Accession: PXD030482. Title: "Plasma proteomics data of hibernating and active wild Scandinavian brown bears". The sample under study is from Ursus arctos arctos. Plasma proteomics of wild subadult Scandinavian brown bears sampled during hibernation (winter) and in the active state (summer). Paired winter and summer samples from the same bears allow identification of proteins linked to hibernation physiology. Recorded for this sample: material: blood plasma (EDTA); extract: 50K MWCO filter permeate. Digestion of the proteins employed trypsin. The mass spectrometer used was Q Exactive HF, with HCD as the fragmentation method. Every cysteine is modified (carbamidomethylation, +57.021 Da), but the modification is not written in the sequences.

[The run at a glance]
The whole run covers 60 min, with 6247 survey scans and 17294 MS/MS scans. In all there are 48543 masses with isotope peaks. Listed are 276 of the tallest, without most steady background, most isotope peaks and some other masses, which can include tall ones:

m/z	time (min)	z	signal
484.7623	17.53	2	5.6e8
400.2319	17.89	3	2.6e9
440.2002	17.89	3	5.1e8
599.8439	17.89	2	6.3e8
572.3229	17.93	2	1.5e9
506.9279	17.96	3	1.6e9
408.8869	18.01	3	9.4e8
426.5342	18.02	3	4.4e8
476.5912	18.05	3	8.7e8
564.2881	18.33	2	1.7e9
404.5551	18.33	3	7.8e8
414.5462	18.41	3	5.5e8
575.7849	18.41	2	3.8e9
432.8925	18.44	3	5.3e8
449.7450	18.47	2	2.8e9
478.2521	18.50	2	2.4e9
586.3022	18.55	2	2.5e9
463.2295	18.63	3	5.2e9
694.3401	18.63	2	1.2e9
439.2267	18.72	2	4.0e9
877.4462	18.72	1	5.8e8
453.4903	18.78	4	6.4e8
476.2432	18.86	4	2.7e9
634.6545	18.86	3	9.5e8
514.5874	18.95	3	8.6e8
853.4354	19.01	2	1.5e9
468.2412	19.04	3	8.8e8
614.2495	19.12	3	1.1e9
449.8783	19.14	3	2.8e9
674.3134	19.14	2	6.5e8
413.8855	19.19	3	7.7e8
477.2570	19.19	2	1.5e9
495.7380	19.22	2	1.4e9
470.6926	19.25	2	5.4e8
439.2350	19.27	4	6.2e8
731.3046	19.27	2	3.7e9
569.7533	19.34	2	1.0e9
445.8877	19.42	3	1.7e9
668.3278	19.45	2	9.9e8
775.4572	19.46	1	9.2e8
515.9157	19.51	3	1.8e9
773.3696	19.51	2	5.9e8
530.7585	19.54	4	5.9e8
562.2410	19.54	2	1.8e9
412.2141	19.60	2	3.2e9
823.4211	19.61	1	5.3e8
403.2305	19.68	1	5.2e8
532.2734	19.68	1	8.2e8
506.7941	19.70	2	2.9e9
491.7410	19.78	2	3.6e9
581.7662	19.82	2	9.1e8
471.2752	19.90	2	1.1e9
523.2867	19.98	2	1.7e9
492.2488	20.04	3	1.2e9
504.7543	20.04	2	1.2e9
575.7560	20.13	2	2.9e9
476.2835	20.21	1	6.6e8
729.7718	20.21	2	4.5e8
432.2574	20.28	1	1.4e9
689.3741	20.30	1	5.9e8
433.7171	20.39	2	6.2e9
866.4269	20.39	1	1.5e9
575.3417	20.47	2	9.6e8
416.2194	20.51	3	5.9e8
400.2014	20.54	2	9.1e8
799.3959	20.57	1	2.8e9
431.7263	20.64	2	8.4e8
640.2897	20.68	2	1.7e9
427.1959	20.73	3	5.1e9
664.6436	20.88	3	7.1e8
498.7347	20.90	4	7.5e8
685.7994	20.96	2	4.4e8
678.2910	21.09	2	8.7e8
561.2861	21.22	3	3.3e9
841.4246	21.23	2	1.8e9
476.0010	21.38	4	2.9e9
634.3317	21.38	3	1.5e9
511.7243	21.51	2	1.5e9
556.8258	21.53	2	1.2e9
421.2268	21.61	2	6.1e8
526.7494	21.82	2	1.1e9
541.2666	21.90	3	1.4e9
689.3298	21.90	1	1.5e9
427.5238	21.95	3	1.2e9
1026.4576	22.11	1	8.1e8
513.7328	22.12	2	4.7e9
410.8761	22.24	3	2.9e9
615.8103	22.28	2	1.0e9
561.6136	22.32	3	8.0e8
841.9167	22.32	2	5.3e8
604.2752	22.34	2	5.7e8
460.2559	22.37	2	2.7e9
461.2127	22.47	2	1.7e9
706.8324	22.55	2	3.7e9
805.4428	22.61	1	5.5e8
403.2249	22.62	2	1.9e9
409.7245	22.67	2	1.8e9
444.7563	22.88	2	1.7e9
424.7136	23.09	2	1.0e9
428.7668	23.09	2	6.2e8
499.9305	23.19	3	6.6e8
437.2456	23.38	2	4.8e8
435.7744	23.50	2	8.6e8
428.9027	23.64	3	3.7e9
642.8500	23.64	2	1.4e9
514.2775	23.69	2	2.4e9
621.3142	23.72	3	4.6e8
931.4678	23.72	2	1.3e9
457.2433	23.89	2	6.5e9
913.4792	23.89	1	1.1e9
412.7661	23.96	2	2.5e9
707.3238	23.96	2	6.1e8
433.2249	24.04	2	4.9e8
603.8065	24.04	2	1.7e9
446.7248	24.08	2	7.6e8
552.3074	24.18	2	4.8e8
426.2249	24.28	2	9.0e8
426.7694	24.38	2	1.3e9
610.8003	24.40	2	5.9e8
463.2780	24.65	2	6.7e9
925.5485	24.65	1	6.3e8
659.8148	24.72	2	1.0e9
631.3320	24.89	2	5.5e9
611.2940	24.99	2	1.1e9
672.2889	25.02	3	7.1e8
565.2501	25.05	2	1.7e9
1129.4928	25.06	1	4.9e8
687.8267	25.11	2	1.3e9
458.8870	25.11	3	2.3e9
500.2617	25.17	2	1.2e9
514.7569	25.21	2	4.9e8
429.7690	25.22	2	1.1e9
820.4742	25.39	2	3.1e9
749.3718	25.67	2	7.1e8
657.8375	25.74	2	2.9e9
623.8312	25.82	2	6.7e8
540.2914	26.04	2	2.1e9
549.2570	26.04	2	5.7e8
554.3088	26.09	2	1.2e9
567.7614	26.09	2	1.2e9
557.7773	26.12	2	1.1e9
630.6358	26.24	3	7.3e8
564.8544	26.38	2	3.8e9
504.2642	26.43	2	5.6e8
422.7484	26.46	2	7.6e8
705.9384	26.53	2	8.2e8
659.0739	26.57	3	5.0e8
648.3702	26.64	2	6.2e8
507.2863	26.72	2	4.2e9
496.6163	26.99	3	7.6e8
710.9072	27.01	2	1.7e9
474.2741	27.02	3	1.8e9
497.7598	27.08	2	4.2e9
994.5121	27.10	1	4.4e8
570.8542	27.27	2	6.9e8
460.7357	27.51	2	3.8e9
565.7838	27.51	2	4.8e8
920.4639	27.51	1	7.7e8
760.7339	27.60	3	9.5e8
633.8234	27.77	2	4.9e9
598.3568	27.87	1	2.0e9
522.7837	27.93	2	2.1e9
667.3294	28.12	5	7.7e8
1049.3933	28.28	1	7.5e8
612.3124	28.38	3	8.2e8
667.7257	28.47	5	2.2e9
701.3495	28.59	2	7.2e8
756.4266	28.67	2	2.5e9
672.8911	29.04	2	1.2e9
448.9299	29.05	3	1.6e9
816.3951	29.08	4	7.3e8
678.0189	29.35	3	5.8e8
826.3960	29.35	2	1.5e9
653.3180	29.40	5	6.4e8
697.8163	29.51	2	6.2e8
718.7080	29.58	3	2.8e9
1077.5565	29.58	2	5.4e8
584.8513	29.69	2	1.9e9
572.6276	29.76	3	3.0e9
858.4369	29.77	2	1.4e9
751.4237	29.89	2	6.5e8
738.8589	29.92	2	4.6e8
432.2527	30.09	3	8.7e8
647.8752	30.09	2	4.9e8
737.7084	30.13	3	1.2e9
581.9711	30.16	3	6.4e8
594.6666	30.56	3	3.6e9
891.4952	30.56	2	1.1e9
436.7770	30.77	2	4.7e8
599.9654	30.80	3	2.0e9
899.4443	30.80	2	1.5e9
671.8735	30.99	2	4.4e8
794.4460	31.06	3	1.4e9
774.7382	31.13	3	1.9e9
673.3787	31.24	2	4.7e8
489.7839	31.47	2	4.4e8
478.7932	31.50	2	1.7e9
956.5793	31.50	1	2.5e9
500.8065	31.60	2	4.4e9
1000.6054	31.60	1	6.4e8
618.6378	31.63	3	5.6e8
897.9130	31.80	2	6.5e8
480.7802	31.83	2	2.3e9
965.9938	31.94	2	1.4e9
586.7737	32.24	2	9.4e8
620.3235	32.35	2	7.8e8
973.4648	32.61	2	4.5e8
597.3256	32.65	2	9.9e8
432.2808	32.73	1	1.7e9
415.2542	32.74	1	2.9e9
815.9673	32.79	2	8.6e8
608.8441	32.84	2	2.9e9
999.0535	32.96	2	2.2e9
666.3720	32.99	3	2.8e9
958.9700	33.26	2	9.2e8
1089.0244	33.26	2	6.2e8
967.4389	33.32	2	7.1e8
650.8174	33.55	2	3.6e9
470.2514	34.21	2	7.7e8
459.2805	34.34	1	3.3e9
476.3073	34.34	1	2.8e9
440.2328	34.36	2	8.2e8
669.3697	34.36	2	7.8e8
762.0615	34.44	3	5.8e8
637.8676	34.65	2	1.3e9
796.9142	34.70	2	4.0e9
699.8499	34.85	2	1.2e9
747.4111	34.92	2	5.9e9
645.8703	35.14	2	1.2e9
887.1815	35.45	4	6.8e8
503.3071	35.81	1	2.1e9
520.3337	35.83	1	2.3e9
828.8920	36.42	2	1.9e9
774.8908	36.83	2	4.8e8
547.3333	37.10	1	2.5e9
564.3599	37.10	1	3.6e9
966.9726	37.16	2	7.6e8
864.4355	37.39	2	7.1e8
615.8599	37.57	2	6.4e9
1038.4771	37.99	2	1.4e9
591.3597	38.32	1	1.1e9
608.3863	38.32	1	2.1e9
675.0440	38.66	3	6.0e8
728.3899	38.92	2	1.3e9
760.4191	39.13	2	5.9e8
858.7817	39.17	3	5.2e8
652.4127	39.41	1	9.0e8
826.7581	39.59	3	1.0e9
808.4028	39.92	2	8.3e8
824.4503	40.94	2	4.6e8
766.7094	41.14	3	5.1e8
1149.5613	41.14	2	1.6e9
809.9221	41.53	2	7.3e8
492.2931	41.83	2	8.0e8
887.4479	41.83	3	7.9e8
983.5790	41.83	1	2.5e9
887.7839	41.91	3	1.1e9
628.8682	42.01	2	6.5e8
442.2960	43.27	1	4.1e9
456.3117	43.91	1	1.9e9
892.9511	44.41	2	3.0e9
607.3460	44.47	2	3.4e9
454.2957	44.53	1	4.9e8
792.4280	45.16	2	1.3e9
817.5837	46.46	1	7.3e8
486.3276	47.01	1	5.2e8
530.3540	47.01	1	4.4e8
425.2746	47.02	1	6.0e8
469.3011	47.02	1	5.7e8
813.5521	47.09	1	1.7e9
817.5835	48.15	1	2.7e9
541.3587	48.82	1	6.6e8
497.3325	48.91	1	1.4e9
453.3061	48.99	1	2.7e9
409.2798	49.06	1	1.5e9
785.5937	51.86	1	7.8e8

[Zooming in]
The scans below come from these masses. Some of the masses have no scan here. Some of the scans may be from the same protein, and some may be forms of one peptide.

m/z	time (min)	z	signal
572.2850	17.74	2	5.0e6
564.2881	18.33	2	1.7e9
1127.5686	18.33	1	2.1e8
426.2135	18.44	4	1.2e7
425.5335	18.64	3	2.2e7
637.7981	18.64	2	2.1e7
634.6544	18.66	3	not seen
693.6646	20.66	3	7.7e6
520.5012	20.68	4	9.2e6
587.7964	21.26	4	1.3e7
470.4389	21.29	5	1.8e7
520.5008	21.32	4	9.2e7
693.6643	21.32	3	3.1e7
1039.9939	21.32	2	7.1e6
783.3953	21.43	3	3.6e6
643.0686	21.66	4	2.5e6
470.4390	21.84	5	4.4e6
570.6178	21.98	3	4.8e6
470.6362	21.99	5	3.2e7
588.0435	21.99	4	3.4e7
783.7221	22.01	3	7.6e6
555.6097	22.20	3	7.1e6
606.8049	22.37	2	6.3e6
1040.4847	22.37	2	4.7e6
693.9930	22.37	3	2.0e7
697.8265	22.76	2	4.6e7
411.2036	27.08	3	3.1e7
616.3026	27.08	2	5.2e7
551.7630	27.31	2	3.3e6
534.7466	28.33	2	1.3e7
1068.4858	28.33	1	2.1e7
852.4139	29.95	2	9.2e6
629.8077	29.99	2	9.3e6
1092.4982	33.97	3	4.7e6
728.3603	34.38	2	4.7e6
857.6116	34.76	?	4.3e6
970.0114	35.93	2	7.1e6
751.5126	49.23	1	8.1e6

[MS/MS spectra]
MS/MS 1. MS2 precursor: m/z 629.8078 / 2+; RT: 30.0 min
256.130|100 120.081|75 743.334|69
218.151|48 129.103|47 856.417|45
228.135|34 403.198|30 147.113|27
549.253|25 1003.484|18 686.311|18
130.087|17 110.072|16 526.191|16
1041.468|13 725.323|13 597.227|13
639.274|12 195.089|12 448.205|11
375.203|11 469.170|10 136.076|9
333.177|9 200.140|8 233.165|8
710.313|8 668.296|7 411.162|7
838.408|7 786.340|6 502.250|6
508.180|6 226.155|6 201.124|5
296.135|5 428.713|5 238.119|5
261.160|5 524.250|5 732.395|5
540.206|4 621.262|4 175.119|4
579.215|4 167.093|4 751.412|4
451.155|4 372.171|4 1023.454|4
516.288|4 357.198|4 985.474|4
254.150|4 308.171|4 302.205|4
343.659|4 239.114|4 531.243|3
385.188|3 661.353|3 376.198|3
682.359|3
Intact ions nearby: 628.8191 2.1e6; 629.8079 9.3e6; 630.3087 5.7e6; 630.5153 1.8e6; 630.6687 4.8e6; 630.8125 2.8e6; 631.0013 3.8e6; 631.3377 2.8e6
Ion assignments: immonium H 110.072 | immonium F 120.081 | y1-18 129.103 | y1-17 130.087 | y1 147.113 | int GH-28 167.093 | int GH 195.089 | y2-18 200.140 | y2-17 201.124 | y2 218.151 | a2 228.135 | int LF-28 233.165 | b2-18 238.119 | int HT 239.114 | b2 256.130 | int LF 261.160 | int GHT 296.135 | int LGH 308.171 | y3 333.177 | y6(2+) 343.659 | y7(2+) 372.171 | a3 375.203 | b3-18 385.188 | b3 403.198 | int GHTD 411.162 | y8(2+) 428.713 | y4 448.205 | int HTDD 469.170 | y9(2+) 502.250 | b4 516.288 | y5-18 531.243 | y5 549.253 | y6-18 668.296 | y6 686.311 | y7-18 725.323 | y7 743.334 | y8-18 838.408 | y8 856.417 | y9-18 985.474 | y9 1003.484 | b9-18 1023.454 | b9 1041.468
Ranked matches:
1) [+27.9949]-NLFLGHTDDAK: 0.90
From: Haptoglobin (A0A452S2W8, Ursus americanus)

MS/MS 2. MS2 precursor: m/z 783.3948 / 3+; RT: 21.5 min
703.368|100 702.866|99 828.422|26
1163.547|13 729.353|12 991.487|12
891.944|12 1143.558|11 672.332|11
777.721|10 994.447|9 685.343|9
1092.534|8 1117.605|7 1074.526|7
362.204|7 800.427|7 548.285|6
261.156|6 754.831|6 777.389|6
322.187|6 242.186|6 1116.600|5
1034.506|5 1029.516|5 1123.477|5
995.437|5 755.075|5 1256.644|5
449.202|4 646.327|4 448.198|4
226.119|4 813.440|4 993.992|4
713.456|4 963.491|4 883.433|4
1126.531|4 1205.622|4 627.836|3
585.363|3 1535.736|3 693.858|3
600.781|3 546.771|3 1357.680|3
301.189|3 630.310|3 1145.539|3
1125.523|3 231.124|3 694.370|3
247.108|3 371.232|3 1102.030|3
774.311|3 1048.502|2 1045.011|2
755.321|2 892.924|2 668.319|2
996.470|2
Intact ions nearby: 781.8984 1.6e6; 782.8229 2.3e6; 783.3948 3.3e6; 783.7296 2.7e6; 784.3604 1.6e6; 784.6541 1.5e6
Ion assignments: y2 261.156 | y3 362.204 | b10(2+) 546.771 | y4 548.285 | y5-17 668.319 | b6 672.332 | y5 685.343 | b7 729.353 | precursor-18(3+) 777.389 | precursor-17(3+) 777.721 | a8 800.427 | y6 813.440 | b8 828.422 | b16-18(2+) 891.944 | a9 963.491 | b9 991.487 | b17(2+) 993.992 | y8 1029.516 | b10-18 1074.526 | b10 1092.534 | y9-17 1126.531 | y9 1143.558 | b11 1205.622 | y10 1256.644 | y11 1357.680 | b14 1535.736
Ranked matches:
1) LRTEGDGVYTLNSEKHWTNK: 0.99
From: Haptoglobin (A0A452S2W8, Ursus americanus)

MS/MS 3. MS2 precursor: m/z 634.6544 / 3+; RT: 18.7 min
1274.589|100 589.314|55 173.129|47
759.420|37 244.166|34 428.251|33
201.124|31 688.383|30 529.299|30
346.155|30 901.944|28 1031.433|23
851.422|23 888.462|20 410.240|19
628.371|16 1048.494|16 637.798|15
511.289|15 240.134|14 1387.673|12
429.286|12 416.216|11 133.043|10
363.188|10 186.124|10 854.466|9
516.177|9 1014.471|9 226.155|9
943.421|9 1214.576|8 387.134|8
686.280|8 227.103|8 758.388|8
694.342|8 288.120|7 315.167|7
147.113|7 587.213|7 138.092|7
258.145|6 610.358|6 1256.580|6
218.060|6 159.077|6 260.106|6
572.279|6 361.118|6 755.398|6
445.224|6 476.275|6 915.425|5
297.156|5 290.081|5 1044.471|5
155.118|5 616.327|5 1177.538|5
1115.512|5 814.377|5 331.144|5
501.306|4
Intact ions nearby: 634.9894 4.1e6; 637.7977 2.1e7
Ion assignments: immonium C(cam) 133.043 | y1 147.113 | int TG 159.077 | a2 173.129 | int GK 186.124 | b2 201.124 | int CG 218.060 | y2-18 226.155 | int PE 227.103 | b3-18 240.134 | y2 244.166 | b3 258.145 | int VC 260.106 | int TGE 288.120 | int EC 290.081 | int GEK-18 297.156 | int GEK 315.167 | int AVC 331.144 | int CGK 346.155 | int CEA 361.118 | int PEC 387.134 | int TGEK 416.216 | int GEKL 428.251 | y4 429.286 | int VCGK 445.224 | int PECE 516.177 | int PECEA 587.213 | y5 589.314 | b6-18 610.358 | b6 628.371 | y11(2+) 637.798 | int PECEAV 686.280 | y6 688.383 | y12(2+) 694.342 | y13(2+) 758.388 | y7 759.420 | y15(2+) 851.422 | b8 854.466 | y8 888.462 | y16(2+) 901.944 | y9 1048.494 | y10 1177.538 | b11 1214.576 | y11-18 1256.580 | y11 1274.589 | y12 1387.673
Ranked matches:
1) VTGEKLPECEAVCGKPK: 0.99
From: Haptoglobin (A0A452S2W8, Ursus americanus)

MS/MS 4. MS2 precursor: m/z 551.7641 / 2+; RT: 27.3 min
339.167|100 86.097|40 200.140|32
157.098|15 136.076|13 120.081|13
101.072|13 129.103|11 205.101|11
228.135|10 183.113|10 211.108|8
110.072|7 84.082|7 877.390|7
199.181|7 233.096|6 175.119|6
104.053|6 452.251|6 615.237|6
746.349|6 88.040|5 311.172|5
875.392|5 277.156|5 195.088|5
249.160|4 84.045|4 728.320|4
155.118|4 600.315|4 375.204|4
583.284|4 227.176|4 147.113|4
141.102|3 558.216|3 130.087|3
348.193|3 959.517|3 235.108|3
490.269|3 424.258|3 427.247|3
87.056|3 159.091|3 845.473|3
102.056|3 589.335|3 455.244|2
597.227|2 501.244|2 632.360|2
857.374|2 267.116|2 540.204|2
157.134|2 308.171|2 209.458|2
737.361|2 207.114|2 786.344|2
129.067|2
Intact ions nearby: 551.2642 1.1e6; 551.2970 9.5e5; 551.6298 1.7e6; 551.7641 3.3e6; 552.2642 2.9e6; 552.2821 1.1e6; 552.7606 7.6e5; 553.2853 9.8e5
Ion assignments: immonium L/I 86.097 | a1 87.056 | immonium D 88.040 | immonium H 110.072 | immonium F 120.081 | a2 200.140 | b2-17 211.108 | b2 228.135 | int LGH 308.171 | b3 375.204 | int FLGH 455.244 | y5-18 540.204 | y5 558.216 | y6-18 597.227 | y6 615.237 | y7 728.320 | y8-18 857.374 | y8 875.392
Ranked matches:
1) NLFLGHTDDA: 0.75
From: Haptoglobin (A0A452S2W8, Ursus americanus), if the peptide is right

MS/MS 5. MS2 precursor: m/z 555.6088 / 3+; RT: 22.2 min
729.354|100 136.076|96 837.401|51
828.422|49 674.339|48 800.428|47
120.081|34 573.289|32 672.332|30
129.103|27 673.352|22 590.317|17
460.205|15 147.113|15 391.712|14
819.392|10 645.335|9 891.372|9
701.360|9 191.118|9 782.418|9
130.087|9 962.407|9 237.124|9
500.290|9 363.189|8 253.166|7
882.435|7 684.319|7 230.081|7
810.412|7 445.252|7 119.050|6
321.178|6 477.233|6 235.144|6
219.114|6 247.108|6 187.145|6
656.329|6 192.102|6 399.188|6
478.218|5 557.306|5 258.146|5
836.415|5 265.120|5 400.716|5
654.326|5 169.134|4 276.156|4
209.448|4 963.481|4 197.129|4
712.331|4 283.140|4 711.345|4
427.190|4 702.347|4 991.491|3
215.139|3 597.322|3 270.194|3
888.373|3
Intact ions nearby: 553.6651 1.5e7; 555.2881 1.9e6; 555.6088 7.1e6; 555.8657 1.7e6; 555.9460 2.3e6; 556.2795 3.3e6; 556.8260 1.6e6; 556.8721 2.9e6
Ion assignments: no assignments
Ranked matches: unassigned

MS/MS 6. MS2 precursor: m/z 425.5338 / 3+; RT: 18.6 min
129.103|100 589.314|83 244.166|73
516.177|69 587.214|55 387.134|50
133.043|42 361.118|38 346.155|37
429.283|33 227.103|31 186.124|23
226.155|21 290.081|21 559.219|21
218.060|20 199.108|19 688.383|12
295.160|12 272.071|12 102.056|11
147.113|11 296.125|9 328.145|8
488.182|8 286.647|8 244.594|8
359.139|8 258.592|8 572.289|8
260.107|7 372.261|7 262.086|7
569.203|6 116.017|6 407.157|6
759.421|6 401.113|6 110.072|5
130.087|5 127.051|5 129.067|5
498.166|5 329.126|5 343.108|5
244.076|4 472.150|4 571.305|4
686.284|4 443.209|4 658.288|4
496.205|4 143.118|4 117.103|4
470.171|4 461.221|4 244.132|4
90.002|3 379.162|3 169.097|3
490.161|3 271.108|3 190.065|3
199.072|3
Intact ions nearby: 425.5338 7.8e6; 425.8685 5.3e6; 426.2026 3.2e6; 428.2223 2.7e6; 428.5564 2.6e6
Compared with scan 3, this peptide measures about 627.36 Da lighter. The peaks in common include scan 3's y1, y2, y4, y5, y6 and y7. Shifted by that mass: that scan's b8 to 227.103 (b2 here), b11 to 587.214 (b5 here).
Ion assignments: immonium E 102.056 | y1-18 129.103 | y1-17 130.087 | immonium C(cam) 133.043 | y1 147.113 | int GK 186.124 | int CG-28 190.065 | a2 199.108 | int CG 218.060 | y2-18 226.155 | b2 227.103 | y2 244.166 | int VC 260.107 | int EC-28 262.086 | int EC-18 272.071 | y5-17(2+) 286.647 | int EC 290.081 | y5(2+) 295.160 | int CEA-18 343.108 | int CGK 346.155 | a3 359.139 | int CEA 361.118 | y3 372.261 | b3 387.134 | y4 429.283 | int CGKP 443.209 | a4 488.182 | int ECEA 490.161 | b4-18 498.166 | b4 516.177 | a5 559.219 | b5-18 569.203 | y5-17 572.289 | b5 587.214 | y5 589.314 | a6 658.288 | b6 686.284 | y6 688.383 | y7 759.421
Ranked matches:
1) PECEAVCGKPK: 0.99
From: Haptoglobin (A0A452S2W8, Ursus americanus)

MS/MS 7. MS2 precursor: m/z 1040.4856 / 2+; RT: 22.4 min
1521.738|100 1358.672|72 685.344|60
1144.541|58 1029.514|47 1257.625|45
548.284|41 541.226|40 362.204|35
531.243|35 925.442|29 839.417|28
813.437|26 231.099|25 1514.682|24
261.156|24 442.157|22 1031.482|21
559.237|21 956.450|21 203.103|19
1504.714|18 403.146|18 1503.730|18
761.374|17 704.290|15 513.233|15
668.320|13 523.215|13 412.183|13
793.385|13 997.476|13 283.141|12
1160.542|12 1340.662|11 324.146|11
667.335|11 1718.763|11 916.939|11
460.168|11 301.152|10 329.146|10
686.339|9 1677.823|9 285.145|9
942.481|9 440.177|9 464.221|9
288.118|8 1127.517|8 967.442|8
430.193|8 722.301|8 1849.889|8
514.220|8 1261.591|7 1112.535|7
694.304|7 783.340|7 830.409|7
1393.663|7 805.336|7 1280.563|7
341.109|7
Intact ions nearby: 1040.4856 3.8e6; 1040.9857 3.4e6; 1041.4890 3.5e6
Compared with scan 2, this peptide measures about 268.21 Da lighter. Shared peaks include that scan's y2, y3, y4, y5, y6 and y8.
Ion assignments: a2 203.103 | b2 231.099 | y2 261.156 | b3 288.118 | int HW 324.146 | int GDGV 329.146 | y3 362.204 | b4 403.146 | b5-18 442.157 | b5 460.168 | a6 531.243 | b6-18 541.226 | y4 548.284 | b6 559.237 | y5-18 667.335 | y5-17 668.320 | y5 685.344 | a7 694.304 | b7-18 704.290 | b7 722.301 | y12(2+) 761.374 | b8-18 805.336 | y6 813.437 | y14-18(2+) 830.409 | y14(2+) 839.417 | y16(2+) 925.442 | y7 942.481 | b17(2+) 967.442 | y8 1029.514 | precursor-18(2+) 1031.482 | y9-17 1127.517 | y9 1144.541 | y10 1257.625 | y11-18 1340.662 | y11 1358.672 | y12-18 1503.730 | y12-17 1504.714 | b14-18 1514.682 | y12 1521.738 | y14 1677.823 | b15 1718.763 | y16 1849.889
Ranked matches:
1) TEGDGVYTLN[+0.9840]SEKHWTNK: 0.99
From: Haptoglobin (A0A452S2W8, Ursus americanus)

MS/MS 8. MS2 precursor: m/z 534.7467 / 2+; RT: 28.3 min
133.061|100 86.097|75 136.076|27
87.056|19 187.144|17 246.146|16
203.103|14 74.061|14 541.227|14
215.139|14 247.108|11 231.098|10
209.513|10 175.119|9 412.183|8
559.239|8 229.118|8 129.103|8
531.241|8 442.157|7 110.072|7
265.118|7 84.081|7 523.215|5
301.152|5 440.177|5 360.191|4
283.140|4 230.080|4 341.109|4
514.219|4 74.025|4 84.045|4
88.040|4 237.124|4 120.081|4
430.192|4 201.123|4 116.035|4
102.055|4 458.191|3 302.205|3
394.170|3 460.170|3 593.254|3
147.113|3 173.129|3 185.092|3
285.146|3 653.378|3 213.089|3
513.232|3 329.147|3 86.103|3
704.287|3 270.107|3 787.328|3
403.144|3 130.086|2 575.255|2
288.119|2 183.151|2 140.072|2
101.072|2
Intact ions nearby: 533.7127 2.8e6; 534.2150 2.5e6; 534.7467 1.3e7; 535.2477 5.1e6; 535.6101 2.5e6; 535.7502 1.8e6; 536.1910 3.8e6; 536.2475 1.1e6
Compared with scan 7, this peptide measures about 1011.48 Da lighter. Shared peaks include that scan's b2, b3, b4, b5 and b6. Shifted by that mass: that scan's y9 to 133.061 (y1 here), y10 to 246.146 (y2 here).
Ion assignments: a1 74.061 | immonium E-18 84.045 | immonium L/I 86.097 | immonium N 87.056 | immonium D 88.040 | immonium E 102.055 | y1-17 116.035 | y1 133.061 | immonium Y 136.076 | int TL-28 187.144 | a2 203.103 | b2-18 213.089 | int TL 215.139 | y2-17 229.118 | int GDG 230.080 | b2 231.098 | int YT-28 237.124 | y2 246.146 | int YT-18 247.108 | int YT 265.118 | b3-18 270.107 | b3 288.119 | int GDGV 329.147 | b4 403.144 | b5-18 442.157 | b5 460.170 | a6 531.241 | b6-18 541.227 | b6 559.239 | b7-18 704.287
Ranked matches:
1) TEGDGVYTLN: 0.99
From: Haptoglobin (A0A452S2W8, Ursus americanus)

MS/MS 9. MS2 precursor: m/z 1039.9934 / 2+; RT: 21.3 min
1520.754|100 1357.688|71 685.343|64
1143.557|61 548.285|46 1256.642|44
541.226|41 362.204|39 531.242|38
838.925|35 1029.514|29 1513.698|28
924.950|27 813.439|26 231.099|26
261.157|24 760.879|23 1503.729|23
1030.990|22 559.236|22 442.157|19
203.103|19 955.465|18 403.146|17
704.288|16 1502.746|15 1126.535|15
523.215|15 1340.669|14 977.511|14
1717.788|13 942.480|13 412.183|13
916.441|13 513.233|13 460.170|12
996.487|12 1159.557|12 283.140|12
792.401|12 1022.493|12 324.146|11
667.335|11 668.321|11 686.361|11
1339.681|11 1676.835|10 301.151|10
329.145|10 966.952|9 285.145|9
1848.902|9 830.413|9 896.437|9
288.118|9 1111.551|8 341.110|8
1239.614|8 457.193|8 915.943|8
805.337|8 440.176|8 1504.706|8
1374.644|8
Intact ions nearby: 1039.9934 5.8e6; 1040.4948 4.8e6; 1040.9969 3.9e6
Against scan 7, this peptide measures about 0.98 Da lighter. Recurring here: scan 7's b6, y2, y3, y4, y5, y6, y7 and y8. Shifted by that mass: scan 7's b15 to 1717.788, y9 to 1143.557, y10 to 1256.642, y11 to 1357.688, y12 to 1520.754.
Ion assignments: a2 203.103 | b2 231.099 | y2 261.157 | b3 288.118 | int HW 324.146 | int GDGV 329.145 | y3 362.204 | b4 403.146 | b5-18 442.157 | b5 460.170 | a6 531.242 | b6-18 541.226 | y4 548.285 | b6 559.236 | y5-18 667.335 | y5-17 668.321 | y5 685.343 | b7-18 704.288 | y12(2+) 760.879 | b8-18 805.337 | y6 813.439 | y14-17(2+) 830.413 | y14(2+) 838.925 | y15(2+) 896.437 | y16-18(2+) 915.943 | y16-17(2+) 916.441 | y16(2+) 924.950 | y7 942.480 | y8 1029.514 | precursor-18(2+) 1030.990 | y9-17 1126.535 | y9 1143.557 | y10-17 1239.614 | y10 1256.642 | y11-18 1339.681 | y11-17 1340.669 | y11 1357.688 | y12-18 1502.746 | y12-17 1503.729 | b14-18 1513.698 | y12 1520.754 | y14 1676.835 | b15 1717.788 | y16 1848.902
Ranked matches:
1) TEGDGVYTLNSEKHWTNK: 0.99
From: Haptoglobin (A0A452S2W8, Ursus americanus)

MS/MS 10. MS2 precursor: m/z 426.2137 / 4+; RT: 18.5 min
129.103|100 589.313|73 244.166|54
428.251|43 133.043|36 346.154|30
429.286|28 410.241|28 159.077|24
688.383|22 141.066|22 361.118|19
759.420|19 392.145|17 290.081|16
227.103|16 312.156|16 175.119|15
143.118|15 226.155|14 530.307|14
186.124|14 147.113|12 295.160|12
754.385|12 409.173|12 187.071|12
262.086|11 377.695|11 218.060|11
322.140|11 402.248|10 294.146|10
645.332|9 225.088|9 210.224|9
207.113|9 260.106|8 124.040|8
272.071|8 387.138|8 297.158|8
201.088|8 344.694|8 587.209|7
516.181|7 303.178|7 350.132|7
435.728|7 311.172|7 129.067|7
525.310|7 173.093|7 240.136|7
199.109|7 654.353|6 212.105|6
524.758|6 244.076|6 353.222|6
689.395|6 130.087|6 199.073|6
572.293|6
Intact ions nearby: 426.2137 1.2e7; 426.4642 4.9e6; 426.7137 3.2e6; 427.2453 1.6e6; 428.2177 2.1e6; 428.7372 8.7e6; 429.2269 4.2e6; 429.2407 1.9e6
Relative to scan 3, the neutral mass is about 200.12 Da lighter. Recurring here: that scan's y1, y2, y4, y5, y6 and y7. Moved by the same mass: scan 3's b6 to 428.251 (b4 here), b8 to 654.353 (b6 here).
Ion assignments: y1-18 129.103 | y1-17 130.087 | immonium C(cam) 133.043 | y1 147.113 | a2 159.077 | b2 187.071 | y2-18 226.155 | y2 244.166 | y5(2+) 295.160 | b3-18 297.158 | y6(2+) 344.694 | int CGK 346.154 | int CEA 361.118 | b4-18 410.241 | b4 428.251 | y4 429.286 | y8-18(2+) 435.728 | int PECE 516.181 | b5 525.310 | y5-17 572.293 | y5 589.313 | b6 654.353 | y6 688.383 | y7 759.420
Ranked matches:
1) GEKLPECEAVCGKPK: 0.99
From: Haptoglobin (A0A452S2W8, Ursus americanus)

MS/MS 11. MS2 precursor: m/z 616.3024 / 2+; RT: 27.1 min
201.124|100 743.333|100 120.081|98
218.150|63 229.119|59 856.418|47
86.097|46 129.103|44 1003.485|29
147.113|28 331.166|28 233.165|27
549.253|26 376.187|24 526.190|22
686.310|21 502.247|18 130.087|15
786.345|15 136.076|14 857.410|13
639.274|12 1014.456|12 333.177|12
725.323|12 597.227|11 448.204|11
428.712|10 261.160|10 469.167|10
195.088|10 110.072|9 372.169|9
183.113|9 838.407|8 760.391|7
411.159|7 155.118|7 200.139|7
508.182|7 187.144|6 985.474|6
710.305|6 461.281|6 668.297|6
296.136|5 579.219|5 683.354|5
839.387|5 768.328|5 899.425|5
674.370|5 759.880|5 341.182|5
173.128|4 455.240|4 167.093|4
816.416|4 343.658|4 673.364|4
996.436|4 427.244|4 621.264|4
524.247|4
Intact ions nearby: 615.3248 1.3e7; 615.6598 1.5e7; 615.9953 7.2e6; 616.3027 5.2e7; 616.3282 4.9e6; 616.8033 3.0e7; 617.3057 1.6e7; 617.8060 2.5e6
Against scan 1, this peptide measures about 27.01 Da lighter. The peaks in common include that scan's y6, y6(2+), y7, y7(2+), y8, y8(2+), y9 and y9(2+). Shifted by that mass: that scan's b2 to 229.119, b3 to 376.187, b9 to 1014.456.
Ion assignments: immonium L/I 86.097 | immonium H 110.072 | immonium F 120.081 | y1-18 129.103 | y1-17 130.087 | y1 147.113 | int GH-28 167.093 | int GH 195.088 | y2-18 200.139 | a2 201.124 | y2 218.150 | b2 229.119 | int LF-28 233.165 | int LF 261.160 | int GHT 296.136 | y3 333.177 | y6(2+) 343.658 | y7(2+) 372.169 | b3 376.187 | y8(2+) 428.712 | y4 448.204 | int FLGH 455.240 | int HTDD 469.167 | y9(2+) 502.247 | y5 549.253 | y6-18 668.297 | b6 683.354 | y6 686.310 | y7-18 725.323 | y7 743.333 | y8-18 838.407 | y8-17 839.387 | y8 856.418 | b8 899.425 | y9-18 985.474 | b9-18 996.436 | y9 1003.485 | b9 1014.456
Ranked matches:
1) N[+0.9840]LFLGHTDDAK: 0.98
From: Haptoglobin (A0A452S2W8, Ursus americanus)

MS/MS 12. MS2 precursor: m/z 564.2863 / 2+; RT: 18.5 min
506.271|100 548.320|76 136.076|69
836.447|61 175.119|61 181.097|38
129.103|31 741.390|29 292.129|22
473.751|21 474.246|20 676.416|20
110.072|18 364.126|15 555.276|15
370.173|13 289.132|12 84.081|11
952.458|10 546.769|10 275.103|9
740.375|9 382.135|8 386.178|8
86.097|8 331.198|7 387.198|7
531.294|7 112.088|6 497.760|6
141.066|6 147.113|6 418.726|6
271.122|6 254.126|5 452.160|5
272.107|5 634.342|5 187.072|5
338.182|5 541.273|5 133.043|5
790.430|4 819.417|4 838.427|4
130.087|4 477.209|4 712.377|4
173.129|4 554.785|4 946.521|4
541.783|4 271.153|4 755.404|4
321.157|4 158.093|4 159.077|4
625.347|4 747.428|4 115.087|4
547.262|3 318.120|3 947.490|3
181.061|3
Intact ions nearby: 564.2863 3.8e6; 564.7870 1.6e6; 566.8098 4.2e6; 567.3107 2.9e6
Ion assignments: immonium K-17 84.081 | immonium L/I 86.097 | immonium R-17 112.088 | immonium C(cam) 133.043 | immonium Y 136.076 | y1-17 158.093 | y1 175.119 | b2-17 275.103 | int CK 289.132 | b2 292.129 | y2-17 321.157 | y2 338.182 | y6(2+) 418.726 | b3 452.160 | y7-17(2+) 474.246 | y4-17 531.294 | y4 548.320 | y5 676.416 | y6-17 819.417 | y6 836.447
Ranked matches:
1) YQCKPLYR: 0.99
From: Haptoglobin (A0A452S2W8, Ursus americanus)

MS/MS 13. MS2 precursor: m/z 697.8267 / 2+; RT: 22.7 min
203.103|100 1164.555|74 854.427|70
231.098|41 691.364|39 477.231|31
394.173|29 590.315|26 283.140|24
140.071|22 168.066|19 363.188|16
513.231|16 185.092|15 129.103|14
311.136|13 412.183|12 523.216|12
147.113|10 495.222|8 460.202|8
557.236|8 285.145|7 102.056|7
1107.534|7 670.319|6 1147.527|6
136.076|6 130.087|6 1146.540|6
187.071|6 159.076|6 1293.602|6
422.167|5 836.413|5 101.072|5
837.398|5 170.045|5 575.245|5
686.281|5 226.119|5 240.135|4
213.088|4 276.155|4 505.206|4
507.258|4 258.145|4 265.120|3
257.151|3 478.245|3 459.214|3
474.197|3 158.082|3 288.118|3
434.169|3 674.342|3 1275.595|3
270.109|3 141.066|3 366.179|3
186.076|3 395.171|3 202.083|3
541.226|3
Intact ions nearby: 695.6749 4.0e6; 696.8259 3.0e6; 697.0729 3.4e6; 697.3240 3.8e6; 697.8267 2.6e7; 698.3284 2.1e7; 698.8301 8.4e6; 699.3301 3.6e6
Compared with scan 9, the neutral mass is about 684.33 Da lighter. Recurring here: that scan's b2 and b3. Moved by the same mass: that scan's y16 to 1164.555 (y11 here).
Ion assignments: immonium E 102.056 | y1-18 129.103 | y1-17 130.087 | immonium Y 136.076 | y1 147.113 | int EG-28 159.076 | int EG 187.071 | int NS 202.083 | a2 203.103 | b2-18 213.088 | b2 231.098 | y2-18 258.145 | int YT 265.120 | b3-18 270.109 | y2 276.155 | b3 288.118 | int GD[-18.0106]GV 311.136 | y3 363.188 | y4-17 460.202 | y4 477.231 | a6 513.231 | b6-18 523.216 | b6 541.226 | y5 590.315 | y6-17 674.342 | b7-18 686.281 | y6 691.364 | y7-18 836.413 | y7-17 837.398 | y7 854.427 | y10 1107.534 | y11-18 1146.540 | y11-17 1147.527 | y11 1164.555 | y12-18 1275.595 | y12 1293.602
Ranked matches:
1) TEGD[-18.0106]GVYTLNSEK: 0.85
From: Haptoglobin (A0A452S2W8, Ursus americanus)

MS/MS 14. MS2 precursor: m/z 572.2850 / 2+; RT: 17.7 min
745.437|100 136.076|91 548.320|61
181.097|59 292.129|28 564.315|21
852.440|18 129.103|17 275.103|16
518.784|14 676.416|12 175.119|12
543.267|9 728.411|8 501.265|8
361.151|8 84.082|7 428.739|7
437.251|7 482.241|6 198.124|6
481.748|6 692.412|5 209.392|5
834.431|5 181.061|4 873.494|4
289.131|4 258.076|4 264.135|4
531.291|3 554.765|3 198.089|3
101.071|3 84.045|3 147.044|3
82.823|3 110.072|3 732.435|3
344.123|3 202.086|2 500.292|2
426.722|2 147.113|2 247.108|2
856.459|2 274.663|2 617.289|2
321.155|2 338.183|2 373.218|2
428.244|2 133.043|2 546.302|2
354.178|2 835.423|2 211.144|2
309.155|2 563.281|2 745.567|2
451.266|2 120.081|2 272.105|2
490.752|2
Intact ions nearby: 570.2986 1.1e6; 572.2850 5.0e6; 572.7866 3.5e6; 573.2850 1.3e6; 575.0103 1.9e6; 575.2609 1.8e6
Against scan 12, the neutral mass is about 16.00 Da heavier. Shared peaks include that scan's b2, y1 and y2. Moved by the same mass, divided by the ion's charge: scan 12's y4 to 564.315, y5 to 692.412, y6 to 852.440, y6(2+) to 426.722.
Ion assignments: immonium Q-17 84.045 | immonium K-17 84.082 | immonium Q 101.071 | immonium C(cam) 133.043 | immonium Y 136.076 | y1 175.119 | a2 264.135 | b2-17 275.103 | b2 292.129 | y2-17 321.155 | y2 338.183 | y6(2+) 426.722 | y3 451.266 | y7-17(2+) 482.241 | y7(2+) 490.752 | y4-18 546.302 | precursor-18(2+) 563.281 | y4 564.315 | y5 692.412 | y6 852.440
Ranked matches:
1) YQCKP[+15.9949]LYR: 0.70
From: Haptoglobin (A0A452S2W8, Ursus americanus), if the peptide is right

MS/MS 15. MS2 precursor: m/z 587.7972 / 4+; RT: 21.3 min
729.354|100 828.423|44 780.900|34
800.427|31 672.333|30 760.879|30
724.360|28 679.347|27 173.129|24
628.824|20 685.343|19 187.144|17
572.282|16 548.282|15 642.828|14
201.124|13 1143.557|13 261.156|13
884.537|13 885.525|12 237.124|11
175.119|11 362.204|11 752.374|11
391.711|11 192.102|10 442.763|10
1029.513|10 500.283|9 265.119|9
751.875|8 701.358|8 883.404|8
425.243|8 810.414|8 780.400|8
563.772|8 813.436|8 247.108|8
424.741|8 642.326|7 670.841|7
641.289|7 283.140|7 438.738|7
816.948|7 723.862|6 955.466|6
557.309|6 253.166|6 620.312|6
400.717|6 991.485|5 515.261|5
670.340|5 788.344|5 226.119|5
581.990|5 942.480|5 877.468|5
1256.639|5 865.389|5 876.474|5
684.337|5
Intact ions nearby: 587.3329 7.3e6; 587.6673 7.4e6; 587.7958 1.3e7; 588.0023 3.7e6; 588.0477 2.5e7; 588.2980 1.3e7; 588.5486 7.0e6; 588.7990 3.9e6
The same neutral mass as scan 2, in a different charge state and at about the same time. Recurring here: that scan's y2, y3, y4, y5, y6, y8, y9 and y10.
Ion assignments: int YT-28 237.124 | int YT-18 247.108 | b2-17 253.166 | y2 261.156 | int YT 265.119 | y3 362.204 | b4 500.283 | y8(2+) 515.261 | y4 548.282 | b5 557.309 | y9-17(2+) 563.772 | y9(2+) 572.282 | y10-17(2+) 620.312 | y10(2+) 628.824 | y11-18(2+) 670.340 | y11-17(2+) 670.841 | b6 672.333 | y11(2+) 679.347 | y5 685.343 | a7 701.358 | b7 729.354 | y12-18(2+) 751.875 | y12-18(2+) iso1 752.374 | y12(2+) 760.879 | a8 800.427 | y13(2+) 810.414 | y6 813.436 | b8 828.423 | y7 942.480 | b9 991.485 | y8 1029.513 | y9 1143.557 | y10 1256.639
Ranked matches:
1) LRTEGDGVYTLNSEKHWTNK: 0.99
From: Haptoglobin (A0A452S2W8, Ursus americanus)

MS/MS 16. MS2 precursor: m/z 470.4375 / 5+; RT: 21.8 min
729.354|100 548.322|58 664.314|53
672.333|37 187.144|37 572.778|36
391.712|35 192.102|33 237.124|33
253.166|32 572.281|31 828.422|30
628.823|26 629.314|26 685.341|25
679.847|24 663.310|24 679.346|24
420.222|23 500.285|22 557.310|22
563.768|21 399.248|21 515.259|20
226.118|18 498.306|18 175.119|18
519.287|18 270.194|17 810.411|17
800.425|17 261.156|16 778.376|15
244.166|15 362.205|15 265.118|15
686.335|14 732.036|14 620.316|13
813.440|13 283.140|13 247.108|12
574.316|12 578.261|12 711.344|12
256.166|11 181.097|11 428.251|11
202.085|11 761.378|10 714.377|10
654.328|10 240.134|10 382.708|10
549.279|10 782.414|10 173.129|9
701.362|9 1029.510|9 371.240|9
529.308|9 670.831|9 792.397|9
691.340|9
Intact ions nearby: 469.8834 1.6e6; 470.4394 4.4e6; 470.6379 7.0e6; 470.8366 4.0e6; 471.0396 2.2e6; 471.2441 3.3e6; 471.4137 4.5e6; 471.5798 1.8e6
Same neutral mass as scan 15, in a different charge state. Recurring here: that scan's y5, y6, y8, y8(2+), y9(2+), y10(2+), y11(2+) and y13(2+).
Ion assignments: int NS 202.085 | int YT-28 237.124 | int YT-18 247.108 | b2-17 253.166 | y2 261.156 | int YT 265.118 | b2 270.194 | y3 362.205 | b3 371.240 | b4 500.285 | y8(2+) 515.259 | a5 529.308 | b5 557.310 | y9-17(2+) 563.768 | y9(2+) 572.281 | y9(2+) iso1 572.778 | y10-17(2+) 620.316 | y10(2+) 628.823 | b6-18 654.328 | y11-17(2+) 670.831 | b6 672.333 | y11(2+) 679.346 | y11(2+) iso1 679.847 | y5 685.341 | a7 701.362 | b7-18 711.344 | b7 729.354 | a8 800.425 | y13(2+) 810.411 | y6 813.440 | b8 828.422 | y8 1029.510
Ranked matches:
1) LRTEGDGVYTLNSEKHWTNK: 0.99
From: Haptoglobin (A0A452S2W8, Ursus americanus)

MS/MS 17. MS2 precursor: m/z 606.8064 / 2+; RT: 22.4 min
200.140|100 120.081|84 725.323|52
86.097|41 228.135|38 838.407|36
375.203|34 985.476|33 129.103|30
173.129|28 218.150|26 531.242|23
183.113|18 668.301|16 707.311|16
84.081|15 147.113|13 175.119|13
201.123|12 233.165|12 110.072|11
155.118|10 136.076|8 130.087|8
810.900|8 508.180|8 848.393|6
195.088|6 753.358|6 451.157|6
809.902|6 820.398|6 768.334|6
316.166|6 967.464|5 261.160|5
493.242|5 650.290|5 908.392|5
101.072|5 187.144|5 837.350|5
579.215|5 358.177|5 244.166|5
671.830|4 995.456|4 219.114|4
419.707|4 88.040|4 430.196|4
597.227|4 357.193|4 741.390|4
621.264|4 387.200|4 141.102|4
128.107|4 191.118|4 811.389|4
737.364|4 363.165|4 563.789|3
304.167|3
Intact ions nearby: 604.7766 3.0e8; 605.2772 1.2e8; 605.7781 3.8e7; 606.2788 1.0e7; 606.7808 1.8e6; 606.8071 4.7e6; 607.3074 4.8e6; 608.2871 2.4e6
Ion assignments: immonium K-17 84.081 | immonium L/I 86.097 | immonium D 88.040 | immonium H 110.072 | immonium F 120.081 | y1-18 129.103 | y1-17 130.087 | y1 147.113 | int GH 195.088 | a2 200.140 | y2-17 201.123 | y2 218.150 | b2 228.135 | int LF-28 233.165 | int LF 261.160 | b3-18 357.193 | b3-17 358.177 | y7(2+) 363.165 | b3 375.203 | y8(2+) 419.707 | y4 430.196 | int HTD[-18.0106]D 451.157 | y9(2+) 493.242 | y5 531.242 | y6-18 650.290 | y6 668.301 | y7-18 707.311 | y7 725.323 | y8-18 820.398 | y8 838.407 | y9-18 967.464 | y9 985.476 | b9 995.456
Ranked matches:
1) NLFLGHTD[-18.0106]DAK: 0.50
2) NLFLGHTDD[-18.0106]AK: 0.35
3) NLFLGHT[-18.0106]DDAK: 0.05
Same sequence; the site is what is uncertain.
From: Haptoglobin (A0A452S2W8, Ursus americanus)

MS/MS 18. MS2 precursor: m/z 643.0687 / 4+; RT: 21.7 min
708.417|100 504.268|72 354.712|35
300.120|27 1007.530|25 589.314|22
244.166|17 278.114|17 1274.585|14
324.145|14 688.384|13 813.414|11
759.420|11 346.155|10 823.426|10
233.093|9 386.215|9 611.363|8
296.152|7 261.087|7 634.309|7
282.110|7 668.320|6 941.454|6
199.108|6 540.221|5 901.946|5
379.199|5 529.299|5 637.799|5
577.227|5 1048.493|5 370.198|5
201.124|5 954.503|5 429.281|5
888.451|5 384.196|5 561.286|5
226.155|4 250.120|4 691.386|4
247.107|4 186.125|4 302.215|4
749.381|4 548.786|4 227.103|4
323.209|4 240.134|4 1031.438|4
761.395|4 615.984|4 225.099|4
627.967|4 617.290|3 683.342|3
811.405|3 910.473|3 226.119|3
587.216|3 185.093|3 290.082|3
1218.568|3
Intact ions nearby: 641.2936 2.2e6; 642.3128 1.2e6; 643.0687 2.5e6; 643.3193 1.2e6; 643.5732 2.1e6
Compared with scan 3, the neutral mass is about 667.30 Da heavier. Recurring here: that scan's y5, y6, y7, y8, y9, y11, y11(2+) and y16(2+).
Ion assignments: y2-18 226.155 | y2 244.166 | a2 296.152 | b2 324.145 | int CGK 346.155 | b6(2+) 384.196 | y4 429.281 | b4 540.221 | int PECEA 587.216 | y5 589.314 | b16(3+) 627.967 | y11(2+) 637.799 | b5 668.320 | y6 688.384 | y20(3+) 749.381 | y7 759.420 | b13(2+) 761.395 | y21(3+) 811.405 | y8 888.451 | y16(2+) 901.946 | b16(2+) 941.454 | y9 1048.493 | y11 1274.585
Ranked matches:
1) HWTN[+0.9840]KVTGEKLPECEAVCGKPK: 0.98
From: Haptoglobin (A0A452S2W8, Ursus americanus)

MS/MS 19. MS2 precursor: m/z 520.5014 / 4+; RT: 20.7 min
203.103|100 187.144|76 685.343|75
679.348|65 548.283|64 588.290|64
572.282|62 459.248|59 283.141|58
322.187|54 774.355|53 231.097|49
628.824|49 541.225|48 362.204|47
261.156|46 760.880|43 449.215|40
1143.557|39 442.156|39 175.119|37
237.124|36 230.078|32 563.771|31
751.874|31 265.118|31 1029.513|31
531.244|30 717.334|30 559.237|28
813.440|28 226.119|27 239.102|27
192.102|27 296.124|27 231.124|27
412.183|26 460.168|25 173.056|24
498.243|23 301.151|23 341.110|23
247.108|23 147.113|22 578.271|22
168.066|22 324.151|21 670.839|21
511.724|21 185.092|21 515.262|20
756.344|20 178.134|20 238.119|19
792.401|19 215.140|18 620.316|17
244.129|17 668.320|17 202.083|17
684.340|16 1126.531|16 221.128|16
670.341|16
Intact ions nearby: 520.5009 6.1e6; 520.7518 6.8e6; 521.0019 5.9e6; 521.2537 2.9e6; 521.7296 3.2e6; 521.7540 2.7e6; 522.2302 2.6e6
Same neutral mass as scan 9, in a different charge state. Shared peaks include that scan's y2, y3, y4, y5, y6, y8, y9 and y12(2+).
Ion assignments: y1 147.113 | int GD 173.056 | int TL-28 187.144 | int NS 202.083 | a2 203.103 | int TL 215.140 | int GDG 230.078 | b2 231.097 | int YT-28 237.124 | y2-17 244.129 | int YT-18 247.108 | y2 261.156 | int YT 265.118 | y3 362.204 | b5-18 442.156 | b5 460.168 | y8(2+) 515.262 | a6 531.244 | b6-18 541.225 | y4 548.283 | b6 559.237 | y9-17(2+) 563.771 | y9(2+) 572.282 | y10-17(2+) 620.316 | y10(2+) 628.824 | y5-17 668.320 | y11-18(2+) 670.341 | y11-17(2+) 670.839 | y11(2+) 679.348 | y5 685.343 | y12-18(2+) 751.874 | y12(2+) 760.880 | y6 813.440 | y8 1029.513 | y9-17 1126.531 | y9 1143.557
Ranked matches:
1) TEGDGVYTLNSEKHWTNK: 0.99
From: Haptoglobin (A0A452S2W8, Ursus americanus)

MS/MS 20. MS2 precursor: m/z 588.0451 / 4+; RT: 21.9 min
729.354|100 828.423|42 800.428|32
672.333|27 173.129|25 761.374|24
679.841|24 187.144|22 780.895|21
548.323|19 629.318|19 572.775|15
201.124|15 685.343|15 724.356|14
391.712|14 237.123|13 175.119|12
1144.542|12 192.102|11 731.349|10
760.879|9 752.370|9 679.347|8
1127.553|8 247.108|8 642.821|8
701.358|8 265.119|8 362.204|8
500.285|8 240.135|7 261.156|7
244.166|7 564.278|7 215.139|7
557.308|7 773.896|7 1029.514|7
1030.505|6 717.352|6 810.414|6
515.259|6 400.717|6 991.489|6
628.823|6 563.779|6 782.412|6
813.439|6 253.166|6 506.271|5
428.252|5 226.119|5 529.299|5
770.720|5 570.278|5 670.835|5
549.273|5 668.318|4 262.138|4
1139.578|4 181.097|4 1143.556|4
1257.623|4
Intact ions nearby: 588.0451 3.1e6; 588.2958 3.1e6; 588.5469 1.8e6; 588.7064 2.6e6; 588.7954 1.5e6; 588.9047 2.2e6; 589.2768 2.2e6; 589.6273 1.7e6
Against scan 2, this peptide measures about 0.99 Da heavier. The peaks in common include scan 2's b7, b8, b9, y2, y3, y5, y6 and y8. Moved by the same mass: that scan's y9 to 1144.542, y10 to 1257.623.
Ion assignments: int TL-28 187.144 | int TL 215.139 | int YT-28 237.123 | int YT-18 247.108 | b2-17 253.166 | y2 261.156 | int YT 265.119 | y3 362.204 | b4 500.285 | y8(2+) 515.259 | b5 557.308 | y9(2+) 572.775 | y10(2+) 629.318 | y5-17 668.318 | y11-18(2+) 670.835 | b6 672.333 | y11(2+) 679.841 | y5 685.343 | a7 701.358 | b7 729.354 | y12-18(2+) 752.370 | y12(2+) 761.374 | a8 800.428 | b8-18 810.414 | y6 813.439 | b8 828.423 | b9 991.489 | y8 1029.514 | y9 1144.542 | y10 1257.623
Ranked matches:
1) LRTEGDGVYTLN[+0.9840]SEKHWTNK: 0.98
From: Haptoglobin (A0A452S2W8, Ursus americanus)

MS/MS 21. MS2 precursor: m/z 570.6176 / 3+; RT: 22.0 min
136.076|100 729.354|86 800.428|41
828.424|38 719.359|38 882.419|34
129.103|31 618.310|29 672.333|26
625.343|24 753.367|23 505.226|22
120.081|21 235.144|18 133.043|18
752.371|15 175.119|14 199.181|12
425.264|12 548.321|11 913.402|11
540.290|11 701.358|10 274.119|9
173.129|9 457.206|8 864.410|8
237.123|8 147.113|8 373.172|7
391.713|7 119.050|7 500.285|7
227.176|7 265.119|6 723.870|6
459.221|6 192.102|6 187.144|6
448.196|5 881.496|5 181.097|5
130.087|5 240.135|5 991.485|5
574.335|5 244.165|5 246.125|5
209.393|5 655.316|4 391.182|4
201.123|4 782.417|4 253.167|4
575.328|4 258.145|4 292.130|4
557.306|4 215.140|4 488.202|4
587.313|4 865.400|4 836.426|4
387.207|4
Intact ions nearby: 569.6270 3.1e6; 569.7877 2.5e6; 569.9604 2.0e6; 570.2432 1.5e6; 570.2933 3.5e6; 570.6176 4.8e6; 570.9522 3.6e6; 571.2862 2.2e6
Against scan 16, the neutral mass is about 638.32 Da lighter. Recurring here: that scan's b4, b5, b6, b7 and b8. Moved by the same mass: that scan's y8 to 391.182 (y3 here).
Ion assignments: y1-18 129.103 | y1-17 130.087 | immonium Y 136.076 | y1 147.113 | int TL-28 187.144 | int TL 215.140 | int YT-28 237.123 | b2-17 253.167 | y2-18 258.145 | int YT 265.119 | y3-18 373.172 | y3 391.182 | y4-17 488.202 | b4 500.285 | y4 505.226 | b5 557.306 | y5 618.310 | b6 672.333 | a7 701.358 | y6 719.359 | b7 729.354 | a8 800.428 | b8 828.424 | y7-18 864.410 | y7-17 865.400 | y7 882.419 | b9 991.485
Ranked matches:
1) LRTEGDGVYTLNS[+27.9949]EK: 0.90
From: Haptoglobin (A0A452S2W8, Ursus americanus)

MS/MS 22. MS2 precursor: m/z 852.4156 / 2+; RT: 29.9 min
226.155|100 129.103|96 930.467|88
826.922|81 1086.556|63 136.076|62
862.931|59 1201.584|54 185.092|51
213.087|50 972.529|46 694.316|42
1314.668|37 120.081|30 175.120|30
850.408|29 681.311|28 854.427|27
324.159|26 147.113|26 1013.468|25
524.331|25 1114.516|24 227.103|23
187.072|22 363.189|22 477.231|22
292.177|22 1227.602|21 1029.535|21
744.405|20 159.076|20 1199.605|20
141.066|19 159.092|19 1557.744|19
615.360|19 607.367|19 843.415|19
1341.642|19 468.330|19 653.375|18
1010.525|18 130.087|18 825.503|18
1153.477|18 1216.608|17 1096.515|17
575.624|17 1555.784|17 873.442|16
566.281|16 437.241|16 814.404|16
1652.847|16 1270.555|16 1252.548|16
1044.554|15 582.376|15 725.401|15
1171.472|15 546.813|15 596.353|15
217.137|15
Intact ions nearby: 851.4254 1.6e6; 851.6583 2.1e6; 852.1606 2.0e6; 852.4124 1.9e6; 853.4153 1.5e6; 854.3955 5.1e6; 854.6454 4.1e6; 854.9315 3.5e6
Against scan 13, this peptide measures about 309.18 Da heavier. The peaks in common include that scan's y1, y3, y4 and y7. Moved by the same mass: that scan's b6 to 850.408 (b8 here).
Ion assignments: y1-18 129.103 | y1-17 130.087 | immonium Y 136.076 | y1 147.113 | y3 363.189 | y4 477.231 | b6 694.316 | precursor-18(2+) 843.415 | b8 850.408 | y7 854.427 | y9 1010.525 | b9 1013.468 | b10-18 1096.515 | b10 1114.516 | a11 1199.605 | b11 1227.602 | b12 1341.642
Ranked matches:
1) LRTEGDGVYTLNSEK and a sodium ion in place of a proton (+21.982 Da), position not fixed by the fragments: 0.90
From: Haptoglobin (A0A452S2W8, Ursus americanus)

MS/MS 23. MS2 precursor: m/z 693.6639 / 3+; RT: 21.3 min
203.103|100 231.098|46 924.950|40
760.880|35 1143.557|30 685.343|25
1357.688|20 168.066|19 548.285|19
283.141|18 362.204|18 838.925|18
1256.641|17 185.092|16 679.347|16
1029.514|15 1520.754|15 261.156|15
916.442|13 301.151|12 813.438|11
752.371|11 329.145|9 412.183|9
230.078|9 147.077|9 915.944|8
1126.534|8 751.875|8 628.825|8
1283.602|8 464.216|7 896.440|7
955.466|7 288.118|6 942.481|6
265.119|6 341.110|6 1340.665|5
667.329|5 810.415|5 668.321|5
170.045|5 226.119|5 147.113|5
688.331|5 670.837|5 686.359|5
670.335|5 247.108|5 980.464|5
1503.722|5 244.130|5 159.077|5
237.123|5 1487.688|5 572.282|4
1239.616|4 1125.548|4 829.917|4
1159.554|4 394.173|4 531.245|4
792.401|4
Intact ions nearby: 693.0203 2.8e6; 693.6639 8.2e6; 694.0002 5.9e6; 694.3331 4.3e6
Same neutral mass as scan 9, in a different charge state and at about the same time. Shared peaks include scan 9's y9, y10, y11, y12, y12(2+), y14(2+), y15(2+) and y16(2+).
Ion assignments: y1 147.113 | a2 203.103 | int GDG 230.078 | b2 231.098 | int YT-28 237.123 | y2-17 244.130 | int YT-18 247.108 | y2 261.156 | int YT 265.119 | b3 288.118 | int GDGV 329.145 | y3 362.204 | y4 548.285 | y9(2+) 572.282 | y10(2+) 628.825 | y5-18 667.329 | y5-17 668.321 | y11-17(2+) 670.837 | y11(2+) 679.347 | y5 685.343 | y12-18(2+) 751.875 | y12-17(2+) 752.371 | y12(2+) 760.880 | y13(2+) 810.415 | y6 813.438 | y14-18(2+) 829.917 | y14(2+) 838.925 | y15(2+) 896.440 | y16-18(2+) 915.944 | y16-17(2+) 916.442 | y16(2+) 924.950 | y7 942.481 | y17-18(2+) 980.464 | y8 1029.514 | y9-18 1125.548 | y9-17 1126.534 | y9 1143.557 | y10-17 1239.616 | y10 1256.641 | y11-17 1340.665 | y11 1357.688 | y12-17 1503.722 | y12 1520.754
Ranked matches:
1) TEGDGVYTLNSEKHWTNK: 0.99
From: Haptoglobin (A0A452S2W8, Ursus americanus)

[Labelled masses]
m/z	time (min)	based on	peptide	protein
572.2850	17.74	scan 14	YQCKP[+15.9949]LYR (uncertain)	Haptoglobin (A0A452S2W8), if the peptide is right
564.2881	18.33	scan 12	YQCKPLYR	Haptoglobin (A0A452S2W8)
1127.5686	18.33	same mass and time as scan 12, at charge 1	YQCKPLYR	Haptoglobin (A0A452S2W8)
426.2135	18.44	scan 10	GEKLPECEAVCGKPK	Haptoglobin (A0A452S2W8)
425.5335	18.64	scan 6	PECEAVCGKPK	Haptoglobin (A0A452S2W8)
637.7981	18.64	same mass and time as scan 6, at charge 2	PECEAVCGKPK	Haptoglobin (A0A452S2W8)
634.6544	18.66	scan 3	VTGEKLPECEAVCGKPK	Haptoglobin (A0A452S2W8)
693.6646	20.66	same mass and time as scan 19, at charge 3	TEGDGVYTLNSEKHWTNK	Haptoglobin (A0A452S2W8)
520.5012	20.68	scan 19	TEGDGVYTLNSEKHWTNK	Haptoglobin (A0A452S2W8)
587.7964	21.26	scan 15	LRTEGDGVYTLNSEKHWTNK	Haptoglobin (A0A452S2W8)
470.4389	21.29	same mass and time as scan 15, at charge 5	LRTEGDGVYTLNSEKHWTNK	Haptoglobin (A0A452S2W8)
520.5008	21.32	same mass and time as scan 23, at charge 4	TEGDGVYTLNSEKHWTNK	Haptoglobin (A0A452S2W8)
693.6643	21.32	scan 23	TEGDGVYTLNSEKHWTNK	Haptoglobin (A0A452S2W8)
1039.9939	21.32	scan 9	TEGDGVYTLNSEKHWTNK	Haptoglobin (A0A452S2W8)
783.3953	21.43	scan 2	LRTEGDGVYTLNSEKHWTNK	Haptoglobin (A0A452S2W8)
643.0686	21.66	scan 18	HWTN[+0.9840]KVTGEKLPECEAVCGKPK	Haptoglobin (A0A452S2W8)
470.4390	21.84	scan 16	LRTEGDGVYTLNSEKHWTNK	Haptoglobin (A0A452S2W8)
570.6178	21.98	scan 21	LRTEGDGVYTLNS[+27.9949]EK	Haptoglobin (A0A452S2W8)
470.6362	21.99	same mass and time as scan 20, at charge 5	LRTEGDGVYTLN[+0.9840]SEKHWTNK	Haptoglobin (A0A452S2W8)
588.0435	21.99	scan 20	LRTEGDGVYTLN[+0.9840]SEKHWTNK	Haptoglobin (A0A452S2W8)
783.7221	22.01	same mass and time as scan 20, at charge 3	LRTEGDGVYTLN[+0.9840]SEKHWTNK	Haptoglobin (A0A452S2W8)
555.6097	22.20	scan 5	unknown	-
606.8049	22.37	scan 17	NLFLGHTD[-18.0106]DAK (site uncertain)	Haptoglobin (A0A452S2W8)
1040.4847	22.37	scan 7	TEGDGVYTLN[+0.9840]SEKHWTNK	Haptoglobin (A0A452S2W8)
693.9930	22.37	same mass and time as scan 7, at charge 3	TEGDGVYTLN[+0.9840]SEKHWTNK	Haptoglobin (A0A452S2W8)
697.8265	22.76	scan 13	TEGD[-18.0106]GVYTLNSEK	Haptoglobin (A0A452S2W8)
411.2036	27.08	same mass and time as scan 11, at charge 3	N[+0.9840]LFLGHTDDAK	Haptoglobin (A0A452S2W8)
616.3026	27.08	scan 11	N[+0.9840]LFLGHTDDAK	Haptoglobin (A0A452S2W8)
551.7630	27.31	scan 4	NLFLGHTDDA (uncertain)	Haptoglobin (A0A452S2W8), if the peptide is right
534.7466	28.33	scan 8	TEGDGVYTLN	Haptoglobin (A0A452S2W8)
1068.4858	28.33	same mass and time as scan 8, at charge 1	TEGDGVYTLN	Haptoglobin (A0A452S2W8)
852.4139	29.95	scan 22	LRTEGDGVYTLNSEK + a sodium ion in place of a proton (+21.982 Da) (site open)	Haptoglobin (A0A452S2W8)
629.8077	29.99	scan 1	[+27.9949]-NLFLGHTDDAK	Haptoglobin (A0A452S2W8)
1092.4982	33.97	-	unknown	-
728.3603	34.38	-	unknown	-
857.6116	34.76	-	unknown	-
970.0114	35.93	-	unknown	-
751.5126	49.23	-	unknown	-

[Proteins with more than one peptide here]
- Scans 1, 2, 3, 6, 7, 8, 9, 10, 11, 12, 13, 15, 16, 17, 18, 19, 20, 21, 22 and 23: 11 peptides of Haptoglobin (A0A452S2W8, Ursus americanus). These scans cover residues 49-93 and 143-153 of its 346 residues. Scans 4 and 14 may belong here too.